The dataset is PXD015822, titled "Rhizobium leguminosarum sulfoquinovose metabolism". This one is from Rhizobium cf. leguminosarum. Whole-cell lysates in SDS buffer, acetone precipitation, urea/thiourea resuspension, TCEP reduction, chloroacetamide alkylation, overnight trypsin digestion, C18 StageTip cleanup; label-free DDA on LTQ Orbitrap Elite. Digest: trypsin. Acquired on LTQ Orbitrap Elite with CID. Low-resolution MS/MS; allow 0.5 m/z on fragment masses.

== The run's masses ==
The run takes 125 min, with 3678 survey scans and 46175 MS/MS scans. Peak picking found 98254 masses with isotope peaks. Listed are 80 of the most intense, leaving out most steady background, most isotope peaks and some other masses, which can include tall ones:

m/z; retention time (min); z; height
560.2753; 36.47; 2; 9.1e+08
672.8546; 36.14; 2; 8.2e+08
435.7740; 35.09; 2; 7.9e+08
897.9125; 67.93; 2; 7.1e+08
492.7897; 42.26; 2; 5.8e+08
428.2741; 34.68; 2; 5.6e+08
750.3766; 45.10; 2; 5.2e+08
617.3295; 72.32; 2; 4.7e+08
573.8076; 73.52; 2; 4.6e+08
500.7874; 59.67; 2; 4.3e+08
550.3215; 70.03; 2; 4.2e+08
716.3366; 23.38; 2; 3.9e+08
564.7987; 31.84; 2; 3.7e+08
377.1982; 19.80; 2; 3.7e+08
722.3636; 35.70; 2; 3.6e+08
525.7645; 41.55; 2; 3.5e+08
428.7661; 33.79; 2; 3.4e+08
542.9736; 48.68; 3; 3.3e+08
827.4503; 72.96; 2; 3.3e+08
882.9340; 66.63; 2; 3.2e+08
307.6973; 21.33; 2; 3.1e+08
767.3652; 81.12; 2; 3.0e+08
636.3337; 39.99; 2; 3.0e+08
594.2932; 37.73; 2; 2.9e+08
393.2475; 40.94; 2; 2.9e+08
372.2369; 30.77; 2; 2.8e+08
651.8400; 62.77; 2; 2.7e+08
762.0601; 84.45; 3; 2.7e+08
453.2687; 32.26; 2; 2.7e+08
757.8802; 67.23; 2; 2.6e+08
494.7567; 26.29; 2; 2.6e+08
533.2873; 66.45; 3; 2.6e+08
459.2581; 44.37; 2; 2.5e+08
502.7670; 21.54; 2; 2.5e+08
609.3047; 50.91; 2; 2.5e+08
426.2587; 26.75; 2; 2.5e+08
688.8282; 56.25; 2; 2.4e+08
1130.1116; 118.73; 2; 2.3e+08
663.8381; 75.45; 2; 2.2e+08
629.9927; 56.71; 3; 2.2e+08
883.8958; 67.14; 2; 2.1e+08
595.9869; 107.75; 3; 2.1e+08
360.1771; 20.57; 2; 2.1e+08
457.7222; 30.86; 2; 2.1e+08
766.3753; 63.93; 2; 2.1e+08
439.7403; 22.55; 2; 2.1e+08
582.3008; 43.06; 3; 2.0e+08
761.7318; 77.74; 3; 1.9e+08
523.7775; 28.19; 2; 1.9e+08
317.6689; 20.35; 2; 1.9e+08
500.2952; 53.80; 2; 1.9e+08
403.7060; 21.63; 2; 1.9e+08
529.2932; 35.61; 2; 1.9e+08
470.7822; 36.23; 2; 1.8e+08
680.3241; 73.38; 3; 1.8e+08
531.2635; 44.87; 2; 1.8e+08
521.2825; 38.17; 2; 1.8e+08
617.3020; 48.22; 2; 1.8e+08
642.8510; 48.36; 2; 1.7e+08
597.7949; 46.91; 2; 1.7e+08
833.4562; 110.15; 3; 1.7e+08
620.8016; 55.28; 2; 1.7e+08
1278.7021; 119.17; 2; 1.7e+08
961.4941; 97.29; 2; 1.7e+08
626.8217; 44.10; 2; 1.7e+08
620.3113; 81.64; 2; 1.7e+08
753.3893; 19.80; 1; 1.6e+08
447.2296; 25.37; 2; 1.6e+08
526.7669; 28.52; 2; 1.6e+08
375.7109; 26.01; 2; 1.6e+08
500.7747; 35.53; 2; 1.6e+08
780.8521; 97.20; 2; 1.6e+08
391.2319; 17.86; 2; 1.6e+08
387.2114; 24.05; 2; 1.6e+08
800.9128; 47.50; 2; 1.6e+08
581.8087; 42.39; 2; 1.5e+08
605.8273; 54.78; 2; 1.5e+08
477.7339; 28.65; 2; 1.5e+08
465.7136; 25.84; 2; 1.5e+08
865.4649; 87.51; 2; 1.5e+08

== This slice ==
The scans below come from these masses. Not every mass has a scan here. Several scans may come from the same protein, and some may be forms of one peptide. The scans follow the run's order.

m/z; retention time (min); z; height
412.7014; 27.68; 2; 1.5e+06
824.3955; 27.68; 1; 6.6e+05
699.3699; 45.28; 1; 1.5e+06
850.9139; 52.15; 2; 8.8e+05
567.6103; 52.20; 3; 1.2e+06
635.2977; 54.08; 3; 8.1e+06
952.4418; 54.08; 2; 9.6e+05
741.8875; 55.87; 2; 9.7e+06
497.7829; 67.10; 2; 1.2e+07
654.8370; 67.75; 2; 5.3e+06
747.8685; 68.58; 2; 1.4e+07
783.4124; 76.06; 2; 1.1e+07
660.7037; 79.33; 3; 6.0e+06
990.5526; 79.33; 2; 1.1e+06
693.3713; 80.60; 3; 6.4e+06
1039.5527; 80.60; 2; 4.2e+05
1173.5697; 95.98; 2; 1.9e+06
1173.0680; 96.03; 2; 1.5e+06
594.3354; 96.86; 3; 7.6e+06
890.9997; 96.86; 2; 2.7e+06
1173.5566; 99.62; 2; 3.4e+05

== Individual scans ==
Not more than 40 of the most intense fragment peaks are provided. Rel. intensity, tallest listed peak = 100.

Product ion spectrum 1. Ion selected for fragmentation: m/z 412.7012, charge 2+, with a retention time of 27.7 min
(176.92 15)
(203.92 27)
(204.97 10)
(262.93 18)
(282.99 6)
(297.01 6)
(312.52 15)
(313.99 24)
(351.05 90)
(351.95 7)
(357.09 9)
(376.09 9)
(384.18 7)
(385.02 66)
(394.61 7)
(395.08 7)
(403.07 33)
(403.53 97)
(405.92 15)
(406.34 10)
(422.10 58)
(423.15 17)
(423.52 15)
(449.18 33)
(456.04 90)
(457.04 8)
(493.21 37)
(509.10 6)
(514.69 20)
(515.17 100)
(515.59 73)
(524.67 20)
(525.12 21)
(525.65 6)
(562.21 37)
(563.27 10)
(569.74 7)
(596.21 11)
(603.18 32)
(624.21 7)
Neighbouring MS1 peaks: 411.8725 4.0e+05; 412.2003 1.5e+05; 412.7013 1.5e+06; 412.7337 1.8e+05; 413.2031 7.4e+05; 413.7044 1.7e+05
Proposed peptides:
  EAMAAFGK (confidence 0.90)
Labelled peaks: parent-18^2 (403.53); y3 (351.05); b4-18 (385.02); y4 (422.10); y5 (493.21); b4 (403.07); b6-18 (603.18); y2 (203.92); b3-18 (313.99); y4 isotope (423.15); y6^2 (312.52); y3 isotope (351.95); y6 (624.21)

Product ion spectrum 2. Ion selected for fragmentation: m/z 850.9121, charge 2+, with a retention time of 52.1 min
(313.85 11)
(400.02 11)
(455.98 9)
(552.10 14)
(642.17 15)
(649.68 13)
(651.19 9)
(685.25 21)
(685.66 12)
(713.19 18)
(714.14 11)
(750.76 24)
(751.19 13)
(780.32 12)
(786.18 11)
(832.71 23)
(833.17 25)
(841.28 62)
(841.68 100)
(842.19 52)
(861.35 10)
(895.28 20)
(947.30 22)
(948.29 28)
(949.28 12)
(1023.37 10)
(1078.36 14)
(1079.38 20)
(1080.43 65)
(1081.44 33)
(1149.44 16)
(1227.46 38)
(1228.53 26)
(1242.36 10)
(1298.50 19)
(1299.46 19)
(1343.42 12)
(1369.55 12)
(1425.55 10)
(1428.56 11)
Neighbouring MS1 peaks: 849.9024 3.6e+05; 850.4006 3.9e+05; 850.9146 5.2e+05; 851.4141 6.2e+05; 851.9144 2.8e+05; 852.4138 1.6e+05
Relative to scan 1, the neutral mass is about 876.42 Da heavier. Shifted by that mass, divided by the ion's charge: scan 1's y2 to 1080.43 (y9 here), y3 to 1227.46 (y10 here), y4 to 1298.50 (y11 here), y5 to 1369.55 (y12 here), y6^2 to 750.76 (y13^2 here).
Proposed peptides:
  EAMAAFGKDEVYLEK (confidence 0.99)
Labelled peaks: parent-18^2 (841.68); y9 (1080.43); y10 (1227.46); y9 isotope (1081.44); y10 isotope (1228.53); y13^2 (750.76); y12^2 (685.25); y7 (895.28); y11 (1298.50); y11 isotope (1299.46); b13^2 (713.19); b11 (1149.44); y4 (552.10); y11^2 (649.68); y12 (1369.55); y6 (780.32); y14^2 (786.18); b3-18 (313.85); y8 (1023.37); b13 (1425.55); b5-18 (455.98); y5 (651.19)

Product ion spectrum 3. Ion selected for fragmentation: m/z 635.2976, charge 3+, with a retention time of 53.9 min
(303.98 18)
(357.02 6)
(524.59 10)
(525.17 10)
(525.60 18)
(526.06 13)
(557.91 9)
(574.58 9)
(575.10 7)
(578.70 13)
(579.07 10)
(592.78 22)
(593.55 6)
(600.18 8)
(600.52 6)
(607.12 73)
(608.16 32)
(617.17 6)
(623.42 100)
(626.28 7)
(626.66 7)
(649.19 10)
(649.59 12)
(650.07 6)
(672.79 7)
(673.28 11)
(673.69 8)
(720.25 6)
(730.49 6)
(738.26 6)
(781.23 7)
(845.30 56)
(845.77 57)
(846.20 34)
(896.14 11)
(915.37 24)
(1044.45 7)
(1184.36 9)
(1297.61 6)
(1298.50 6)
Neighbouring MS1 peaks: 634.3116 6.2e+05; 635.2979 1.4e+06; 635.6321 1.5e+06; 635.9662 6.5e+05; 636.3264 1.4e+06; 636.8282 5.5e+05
Proposed peptides:
  ITTEDPEHNFIPDYGR (confidence 0.90)
Labelled peaks: y5 (607.12); y14^2 (845.77); y5 isotope (608.16); b10^2 (592.78); b11^2 (649.59); y15^2 (896.14); y11^2 (673.28); b10 (1184.36); y12^2 (730.49); b11 isotope (1298.50); y6 (720.25); b11 (1297.61)

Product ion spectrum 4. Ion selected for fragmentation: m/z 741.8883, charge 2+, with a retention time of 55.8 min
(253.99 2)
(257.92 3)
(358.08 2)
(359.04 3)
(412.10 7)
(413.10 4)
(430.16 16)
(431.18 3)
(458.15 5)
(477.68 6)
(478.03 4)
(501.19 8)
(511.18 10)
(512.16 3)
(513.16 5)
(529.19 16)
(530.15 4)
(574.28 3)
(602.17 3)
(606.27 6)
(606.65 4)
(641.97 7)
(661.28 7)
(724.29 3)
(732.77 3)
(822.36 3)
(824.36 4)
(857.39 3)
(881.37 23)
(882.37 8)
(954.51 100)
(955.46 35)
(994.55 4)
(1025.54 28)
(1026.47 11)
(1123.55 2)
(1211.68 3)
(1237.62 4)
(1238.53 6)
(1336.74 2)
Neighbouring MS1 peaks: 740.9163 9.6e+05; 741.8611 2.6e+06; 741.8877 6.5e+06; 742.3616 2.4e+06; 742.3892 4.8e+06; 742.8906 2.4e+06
Proposed peptides:
  VTAWAPNPSEAIAR (confidence 0.99)
Labelled peaks: y9 (954.51); y9 isotope (955.46); y10 (1025.54); b5 (529.19); y4 or a4 (430.16); y10 isotope (1026.47); b5-18 (511.18); a5 (501.19); y12^2 (641.97); y11^2 (606.27); y9^2 (477.68); b4 (458.15); y10^2 (513.16); b5 isotope (530.15); b12 (1237.62); y11 (1211.68); parent-18^2 (732.77); b5-18 isotope (512.16); y8 (857.39); b3-18 (253.99)

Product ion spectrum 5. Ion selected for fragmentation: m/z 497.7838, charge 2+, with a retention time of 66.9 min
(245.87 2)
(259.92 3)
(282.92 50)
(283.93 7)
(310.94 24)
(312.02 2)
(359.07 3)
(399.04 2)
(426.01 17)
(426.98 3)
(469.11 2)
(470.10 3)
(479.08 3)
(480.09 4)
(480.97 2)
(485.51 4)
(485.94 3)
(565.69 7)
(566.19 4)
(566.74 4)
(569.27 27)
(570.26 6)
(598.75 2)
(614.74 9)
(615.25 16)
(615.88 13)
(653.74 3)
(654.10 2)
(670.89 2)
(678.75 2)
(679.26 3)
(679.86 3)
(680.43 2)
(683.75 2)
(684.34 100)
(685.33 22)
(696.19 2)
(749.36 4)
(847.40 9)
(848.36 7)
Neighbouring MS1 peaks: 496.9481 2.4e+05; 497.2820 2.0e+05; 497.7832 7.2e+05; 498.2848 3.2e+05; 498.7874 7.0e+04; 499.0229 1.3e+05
Proposed peptides:
  FYDPLLVK (confidence 0.99)
Labelled peaks: y6 (684.34); a2 (282.92); y5 (569.27); b2 (310.94); y6 isotope (685.33); b3 (426.01); y7 (847.40); b7 (848.36); y5 isotope (570.26); b6 (749.36); b3 isotope (426.98); y3 (359.07)

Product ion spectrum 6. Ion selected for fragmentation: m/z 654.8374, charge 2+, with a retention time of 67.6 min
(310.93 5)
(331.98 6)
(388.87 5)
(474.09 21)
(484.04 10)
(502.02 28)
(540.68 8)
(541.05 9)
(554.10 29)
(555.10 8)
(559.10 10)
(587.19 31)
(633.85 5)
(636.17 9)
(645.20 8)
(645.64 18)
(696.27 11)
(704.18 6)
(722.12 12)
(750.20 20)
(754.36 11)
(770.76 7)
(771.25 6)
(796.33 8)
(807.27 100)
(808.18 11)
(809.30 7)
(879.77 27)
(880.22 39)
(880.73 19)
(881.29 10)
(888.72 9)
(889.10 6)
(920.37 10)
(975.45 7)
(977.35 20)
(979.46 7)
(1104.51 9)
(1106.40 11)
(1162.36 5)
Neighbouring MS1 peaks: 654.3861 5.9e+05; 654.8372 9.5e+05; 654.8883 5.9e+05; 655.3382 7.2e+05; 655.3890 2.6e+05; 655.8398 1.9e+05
Proposed peptides:
  MAEGIGYPVMLK (confidence 0.99)
Labelled peaks: y7 (807.27); y5 (587.19); y10^2 (554.10); b5 (502.02); a5 (474.09); y6 (750.20); y9 (977.35); parent-18^2 (645.64); b7 (722.12); y7 isotope (808.18); y10 (1106.40); y8 (920.37); b6 (559.10); b5-18 (484.04); b6-18 (541.05); b3 (331.98); b7-18 (704.18); b11 (1162.36); b4 (388.87)

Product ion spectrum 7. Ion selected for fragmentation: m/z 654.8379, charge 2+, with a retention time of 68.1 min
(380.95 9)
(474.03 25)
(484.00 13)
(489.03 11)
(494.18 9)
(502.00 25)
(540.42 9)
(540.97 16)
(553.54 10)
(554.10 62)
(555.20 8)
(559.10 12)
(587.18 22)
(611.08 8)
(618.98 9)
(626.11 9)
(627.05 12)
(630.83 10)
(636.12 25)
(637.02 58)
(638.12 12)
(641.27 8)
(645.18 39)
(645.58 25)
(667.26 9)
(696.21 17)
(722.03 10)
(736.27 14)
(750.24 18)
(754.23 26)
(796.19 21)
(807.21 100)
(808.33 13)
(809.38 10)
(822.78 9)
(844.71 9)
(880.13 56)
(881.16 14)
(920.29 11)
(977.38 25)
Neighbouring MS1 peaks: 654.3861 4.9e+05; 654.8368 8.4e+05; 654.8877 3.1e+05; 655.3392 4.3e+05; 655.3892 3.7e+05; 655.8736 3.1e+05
Same precursor as scan 6. The peaks in common include that scan's b5, b6, y5, y6, y7, y8, y9 and y10^2.
Proposed peptides:
  MAEGIGYPVMLK (confidence 0.99)
Labelled peaks: y7 (807.21); y10^2 (554.10); parent-18^2 (645.58); a5 (474.03); b5 (502.00); y9 (977.38); y5 (587.18); y6 (750.24); y7 isotope (808.33); b5-18 (484.00); b6 (559.10); y8 (920.29)

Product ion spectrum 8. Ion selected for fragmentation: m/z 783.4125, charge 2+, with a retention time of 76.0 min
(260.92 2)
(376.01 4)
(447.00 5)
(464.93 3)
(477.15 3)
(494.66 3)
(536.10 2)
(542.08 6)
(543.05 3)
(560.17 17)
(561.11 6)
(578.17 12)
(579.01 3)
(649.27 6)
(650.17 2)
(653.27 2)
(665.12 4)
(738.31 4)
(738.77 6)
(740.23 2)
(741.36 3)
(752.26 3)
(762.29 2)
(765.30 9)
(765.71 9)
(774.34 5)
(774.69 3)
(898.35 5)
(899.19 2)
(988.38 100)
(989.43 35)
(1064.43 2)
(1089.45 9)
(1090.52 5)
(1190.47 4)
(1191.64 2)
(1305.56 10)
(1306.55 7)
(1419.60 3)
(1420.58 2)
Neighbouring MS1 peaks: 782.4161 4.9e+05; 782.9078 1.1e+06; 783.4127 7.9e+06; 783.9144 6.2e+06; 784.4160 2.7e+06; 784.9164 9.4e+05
Proposed peptides:
  FIDTTPELFQQVK (confidence 0.99)
Labelled peaks: y8 (988.38); y8 isotope (989.43); b5-18 (560.17); b5 (578.17); y11 (1305.56); y9 (1089.45); y11 isotope (1306.55); y5 (649.27); y9 isotope (1090.52); parent-18^2 (774.34); y10 (1190.47); b3 (376.01); y8^2 (494.66); b5 isotope (579.01); b4 (477.15); b12 (1419.60); y5 isotope (650.17); b2 (260.92); b12 isotope (1420.58); y6 (762.29); y11^2 (653.27); b9 (1064.43); y10 isotope (1191.64)

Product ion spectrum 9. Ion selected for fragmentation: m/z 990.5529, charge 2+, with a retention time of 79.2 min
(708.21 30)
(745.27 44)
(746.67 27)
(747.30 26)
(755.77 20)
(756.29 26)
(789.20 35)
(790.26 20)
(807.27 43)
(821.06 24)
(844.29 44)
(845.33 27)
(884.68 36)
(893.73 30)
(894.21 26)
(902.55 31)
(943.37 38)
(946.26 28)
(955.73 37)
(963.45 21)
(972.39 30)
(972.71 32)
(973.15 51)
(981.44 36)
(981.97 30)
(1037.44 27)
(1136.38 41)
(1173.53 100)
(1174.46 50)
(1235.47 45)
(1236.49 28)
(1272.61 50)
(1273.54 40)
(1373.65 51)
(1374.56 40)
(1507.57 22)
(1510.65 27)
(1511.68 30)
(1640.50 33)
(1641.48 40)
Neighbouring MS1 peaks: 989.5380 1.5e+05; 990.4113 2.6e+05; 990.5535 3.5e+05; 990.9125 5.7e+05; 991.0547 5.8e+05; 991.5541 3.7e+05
Proposed peptides:
  IQVEHTVTEVVTGIDIVK (confidence 0.90)
Labelled peaks: y11 (1173.53); y13 (1373.65); y11 isotope (1174.46); y12 (1272.61); b11 (1235.47); y7 (745.27); y8 (844.29); b7 (807.27); b10 (1136.38); y13 isotope (1374.56); y12 isotope (1273.54); y9 (943.37); parent-18^2 (981.44); b7-18 (789.20); y14 isotope (1511.68); b6 (708.21); b11 isotope (1236.49); y14-18^2 (746.67); b9 (1037.44); y14 (1510.65); y8 isotope (845.33); y14^2 (756.29)

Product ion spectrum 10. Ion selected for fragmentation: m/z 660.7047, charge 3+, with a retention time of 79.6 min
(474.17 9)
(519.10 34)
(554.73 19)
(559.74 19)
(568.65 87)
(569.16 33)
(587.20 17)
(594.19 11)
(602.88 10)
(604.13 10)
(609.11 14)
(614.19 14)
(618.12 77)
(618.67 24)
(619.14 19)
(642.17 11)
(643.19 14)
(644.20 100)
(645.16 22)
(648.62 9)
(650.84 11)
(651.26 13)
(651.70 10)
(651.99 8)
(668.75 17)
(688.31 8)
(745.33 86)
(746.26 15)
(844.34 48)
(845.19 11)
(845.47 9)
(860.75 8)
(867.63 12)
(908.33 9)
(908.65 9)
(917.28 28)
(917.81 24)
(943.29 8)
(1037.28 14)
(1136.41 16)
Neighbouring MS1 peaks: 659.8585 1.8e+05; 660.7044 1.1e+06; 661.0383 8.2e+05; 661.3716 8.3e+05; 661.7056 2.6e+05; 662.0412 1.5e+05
Same neutral mass as scan 9, at another charge and at about the same time. Shared peaks include scan 9's b9, b10, y7, y8 and y9.
Proposed peptides:
  IQVEHTVTEVVTGIDIVK (confidence 0.99)
Labelled peaks: y6 (644.20); b10^2 (568.65); y7 (745.33); b11^2 (618.12); y8 (844.34); b9^2 (519.10); b17^2 (917.28); y6 isotope (645.16); b10-18^2 (559.74); y5 (587.20); b12^2 (668.75); b10 (1136.41); y7 isotope (746.26); b9 (1037.28); y8 isotope (845.19); y4 (474.17); b8 (908.33); b13-18^2 (688.31); y9 (943.29); y16-18^2 (860.75)

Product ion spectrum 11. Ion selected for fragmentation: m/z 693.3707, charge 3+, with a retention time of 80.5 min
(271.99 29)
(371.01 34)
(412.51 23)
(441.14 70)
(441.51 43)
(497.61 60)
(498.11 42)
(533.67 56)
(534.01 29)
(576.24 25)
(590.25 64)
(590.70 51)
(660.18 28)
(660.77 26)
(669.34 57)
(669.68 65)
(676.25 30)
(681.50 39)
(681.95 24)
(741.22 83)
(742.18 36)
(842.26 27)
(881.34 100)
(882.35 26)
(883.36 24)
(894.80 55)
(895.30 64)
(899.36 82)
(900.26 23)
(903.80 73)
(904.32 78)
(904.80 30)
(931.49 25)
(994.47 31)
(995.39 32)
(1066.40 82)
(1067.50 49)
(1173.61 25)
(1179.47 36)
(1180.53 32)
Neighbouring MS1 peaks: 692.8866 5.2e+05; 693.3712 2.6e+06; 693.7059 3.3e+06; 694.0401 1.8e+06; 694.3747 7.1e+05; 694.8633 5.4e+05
Proposed peptides:
  AQIHILDGFAIGTPESGVPR (confidence 0.90)
Labelled peaks: y7 (741.22); b10 (1066.40); y9 (899.36); b18^2 (904.32); b11^2 (590.25); b13^2 (669.34); b10^2 (533.67); b10 isotope (1067.50); b11 (1179.47); y7 isotope (742.18); y3 (371.01); b11 isotope (1180.53); b9 (995.39); b6 (676.25); y2 (271.99); b13-18^2 (660.18); y8 (842.26); y18-17^2 or y18-18^2 (931.49); y9 isotope (900.26)

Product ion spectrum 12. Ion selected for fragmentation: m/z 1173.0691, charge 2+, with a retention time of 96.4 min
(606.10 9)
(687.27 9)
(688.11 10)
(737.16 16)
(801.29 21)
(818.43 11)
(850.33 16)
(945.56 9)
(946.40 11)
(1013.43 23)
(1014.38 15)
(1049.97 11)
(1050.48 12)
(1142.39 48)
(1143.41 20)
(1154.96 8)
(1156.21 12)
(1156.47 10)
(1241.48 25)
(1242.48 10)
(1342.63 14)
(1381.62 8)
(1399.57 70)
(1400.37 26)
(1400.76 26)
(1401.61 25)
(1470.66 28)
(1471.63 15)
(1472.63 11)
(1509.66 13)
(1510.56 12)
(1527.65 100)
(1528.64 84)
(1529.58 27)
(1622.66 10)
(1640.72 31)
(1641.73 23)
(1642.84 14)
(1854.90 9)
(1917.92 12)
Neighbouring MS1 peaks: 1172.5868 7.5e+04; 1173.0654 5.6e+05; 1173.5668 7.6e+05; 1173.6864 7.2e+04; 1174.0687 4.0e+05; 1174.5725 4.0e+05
Proposed peptides:
  IAAATNYIGAGTVEYLMDADTGK (confidence 0.99)
Labelled peaks: y15 (1527.65); y15 isotope (1528.64); y13 (1399.57); y10 (1142.39); y16 (1640.72); y14 (1470.66); y11 (1241.48); y16 isotope (1641.73); y9 (1013.43); b8-17 (801.29); y10 isotope (1143.41); y7 (737.16); y8 (850.33); y14 isotope (1471.63); y9 isotope (1014.38); y12 (1342.63); y15-18 (1509.66); y15-18 isotope (1510.56); y18 (1917.92); b8 (818.43); b10 (946.40); y16-18 (1622.66); y11 isotope (1242.48); b18 (1854.90); b7-18 (687.27); y6 (606.10); y13-18 (1381.62)

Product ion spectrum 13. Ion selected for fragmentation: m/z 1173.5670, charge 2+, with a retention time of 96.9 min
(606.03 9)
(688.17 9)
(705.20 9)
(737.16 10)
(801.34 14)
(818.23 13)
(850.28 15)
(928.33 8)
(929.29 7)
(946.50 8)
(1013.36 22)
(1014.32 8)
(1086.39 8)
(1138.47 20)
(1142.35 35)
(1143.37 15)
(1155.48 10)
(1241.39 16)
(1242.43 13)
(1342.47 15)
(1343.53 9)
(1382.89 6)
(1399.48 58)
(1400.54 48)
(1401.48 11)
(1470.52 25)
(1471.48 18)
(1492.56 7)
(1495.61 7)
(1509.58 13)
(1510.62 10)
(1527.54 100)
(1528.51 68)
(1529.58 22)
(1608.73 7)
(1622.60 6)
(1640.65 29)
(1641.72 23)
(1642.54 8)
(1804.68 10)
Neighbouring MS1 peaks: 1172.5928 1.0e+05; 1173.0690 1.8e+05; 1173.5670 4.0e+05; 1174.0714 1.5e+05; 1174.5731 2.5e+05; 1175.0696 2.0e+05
Proposed peptides:
  IAAATNYIGAGTVEYLMDADTGK with an M+1 precursor (confidence 0.90)
Labelled peaks: y15 (1527.54); y15 isotope (1528.51); y13 (1399.48); y13 isotope (1400.54); y10 (1142.35); y16 (1640.65); y14 (1470.52); y16 isotope (1641.72); y9 (1013.36); y14 isotope (1471.48); y11 (1241.39); y10 isotope (1143.37); y8 (850.28); y12 (1342.47); b8-17 (801.34); y11 isotope (1242.43); b8 (818.23); y15-18 (1509.58); y15-18 isotope (1510.62); y7 (737.16); y6 (606.03); b7-17 (688.17); y12 isotope (1343.53); b7 (705.20); y9 isotope (1014.32); b12-18 (1086.39); b10 (946.50); b10-18 (928.33); b15 (1495.61); b16 (1608.73); y16-18 (1622.60)

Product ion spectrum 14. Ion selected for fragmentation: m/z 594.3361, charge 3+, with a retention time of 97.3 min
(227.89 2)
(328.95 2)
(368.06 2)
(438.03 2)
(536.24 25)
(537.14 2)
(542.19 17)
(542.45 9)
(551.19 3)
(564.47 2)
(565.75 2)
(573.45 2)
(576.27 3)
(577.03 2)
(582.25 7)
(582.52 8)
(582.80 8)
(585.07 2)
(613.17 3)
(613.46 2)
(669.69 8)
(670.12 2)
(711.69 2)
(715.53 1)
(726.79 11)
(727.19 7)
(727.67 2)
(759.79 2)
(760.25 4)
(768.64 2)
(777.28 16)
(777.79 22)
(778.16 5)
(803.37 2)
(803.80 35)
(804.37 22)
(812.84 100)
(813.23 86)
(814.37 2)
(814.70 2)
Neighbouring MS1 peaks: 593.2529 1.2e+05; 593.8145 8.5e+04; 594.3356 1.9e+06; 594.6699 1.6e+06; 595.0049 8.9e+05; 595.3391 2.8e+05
Proposed peptides:
  GVATNLTFLEAIIGHPK (confidence 0.99)
Labelled peaks: y15^2 (812.84); b8 (804.37); y14^2 (777.79); y13^2 (726.79); y15^3 (542.45); y11^2 (613.17); y5 (551.19)

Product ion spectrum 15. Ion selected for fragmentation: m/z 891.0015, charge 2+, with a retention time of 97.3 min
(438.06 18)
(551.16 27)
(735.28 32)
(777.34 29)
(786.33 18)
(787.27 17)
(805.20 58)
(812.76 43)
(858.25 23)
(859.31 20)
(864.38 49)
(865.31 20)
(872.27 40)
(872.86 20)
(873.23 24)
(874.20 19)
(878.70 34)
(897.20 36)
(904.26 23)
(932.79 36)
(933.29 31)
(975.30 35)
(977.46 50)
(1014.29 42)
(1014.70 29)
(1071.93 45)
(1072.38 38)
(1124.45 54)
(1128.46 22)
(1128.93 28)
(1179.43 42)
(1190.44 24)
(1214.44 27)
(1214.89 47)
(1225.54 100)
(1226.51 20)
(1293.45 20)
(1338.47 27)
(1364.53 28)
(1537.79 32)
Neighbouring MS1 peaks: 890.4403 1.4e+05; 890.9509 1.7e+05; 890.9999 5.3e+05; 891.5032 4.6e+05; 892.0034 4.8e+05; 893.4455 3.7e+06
The same neutral mass as scan 14, at another charge and at about the same time. Recurring here: scan 14's y5, y14^2 and y15^2.
Proposed peptides:
  GVATNLTFLEAIIGHPK (confidence 0.99)
Labelled peaks: y11 (1225.54); y10 (1124.45); y9 (977.46); y8 (864.38); y15^2 (812.76); b15 (1537.79); y7 (735.28); y14^2 (777.34); y12 (1338.47); y5 (551.16); y8 isotope (865.31); y11 isotope (1226.51); b8-18 (786.33); y4 (438.06)

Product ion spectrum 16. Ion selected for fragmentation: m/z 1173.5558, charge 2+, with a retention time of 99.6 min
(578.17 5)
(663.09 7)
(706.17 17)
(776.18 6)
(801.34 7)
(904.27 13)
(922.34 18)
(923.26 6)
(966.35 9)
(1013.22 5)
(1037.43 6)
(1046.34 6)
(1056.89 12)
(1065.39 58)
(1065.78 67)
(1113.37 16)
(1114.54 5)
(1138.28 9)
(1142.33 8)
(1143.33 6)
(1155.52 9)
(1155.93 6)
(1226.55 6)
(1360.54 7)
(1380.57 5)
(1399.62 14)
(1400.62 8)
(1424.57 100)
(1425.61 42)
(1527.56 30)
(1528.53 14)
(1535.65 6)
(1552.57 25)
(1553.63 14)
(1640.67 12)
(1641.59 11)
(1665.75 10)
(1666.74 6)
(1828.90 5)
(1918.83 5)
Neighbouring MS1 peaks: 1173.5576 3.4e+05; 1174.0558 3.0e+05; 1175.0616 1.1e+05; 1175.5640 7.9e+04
Proposed peptides:
  DTPGFYLQPTLFTEATNQM(ox)R (confidence 0.90)
Labelled peaks: y12 (1424.57); y18^2 (1065.78); y12 isotope (1425.61); y13 (1552.57); b8 (922.34); y9 (1113.37); y13 isotope (1553.63); b8-18 (904.27); y18-18^2 or y18-17^2 (1056.89); y14 (1665.75); y8 (966.35); b6-18 (663.09); b7-18 (776.18); y10 (1226.55); y13-17 (1535.65); b8 isotope (923.26); y14 isotope (1666.74); b12 (1380.57); y9 isotope (1114.54); y15 (1828.90)

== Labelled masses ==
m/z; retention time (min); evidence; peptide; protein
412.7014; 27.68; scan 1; EAMAAFGK; pyc
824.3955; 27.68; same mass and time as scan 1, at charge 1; EAMAAFGK; pyc
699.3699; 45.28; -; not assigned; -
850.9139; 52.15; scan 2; EAMAAFGKDEVYLEK; pyc
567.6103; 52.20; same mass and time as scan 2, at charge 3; EAMAAFGKDEVYLEK; pyc
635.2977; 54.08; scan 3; ITTEDPEHNFIPDYGR; pyc
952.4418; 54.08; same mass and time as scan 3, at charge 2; ITTEDPEHNFIPDYGR; pyc
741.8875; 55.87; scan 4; VTAWAPNPSEAIAR; pyc
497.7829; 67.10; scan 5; FYDPLLVK; pyc
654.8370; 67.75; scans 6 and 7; MAEGIGYPVMLK; pyc
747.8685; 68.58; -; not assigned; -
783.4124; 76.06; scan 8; FIDTTPELFQQVK; pyc
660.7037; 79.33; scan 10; IQVEHTVTEVVTGIDIVK; pyc
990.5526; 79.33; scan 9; IQVEHTVTEVVTGIDIVK; pyc
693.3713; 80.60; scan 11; AQIHILDGFAIGTPESGVPR; pyc
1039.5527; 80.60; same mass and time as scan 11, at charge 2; AQIHILDGFAIGTPESGVPR; pyc
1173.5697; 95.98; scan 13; IAAATNYIGAGTVEYLMDADTGK with an M+1 precursor; pyc
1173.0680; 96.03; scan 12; IAAATNYIGAGTVEYLMDADTGK; pyc
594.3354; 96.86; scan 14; GVATNLTFLEAIIGHPK; pyc
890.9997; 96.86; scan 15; GVATNLTFLEAIIGHPK; pyc
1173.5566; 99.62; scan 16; DTPGFYLQPTLFTEATNQM(ox)R; Aldehyde dehydrogenase family protein (A0A7Y2RAB1)

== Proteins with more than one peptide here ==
- Scans 1, 2, 3, 4, 5, 6, 7, 8, 9, 10, 11, 12, 13, 14 and 15: 11 peptides of Pyruvate carboxylase (pyc, A0A7Y2W4M7, Rhizobium laguerreae). These scans cover residues 155-166, 195-209, 270-292, 302-339, 354-369, 397-418, 430-446 and 456-468 of its 1154 residues.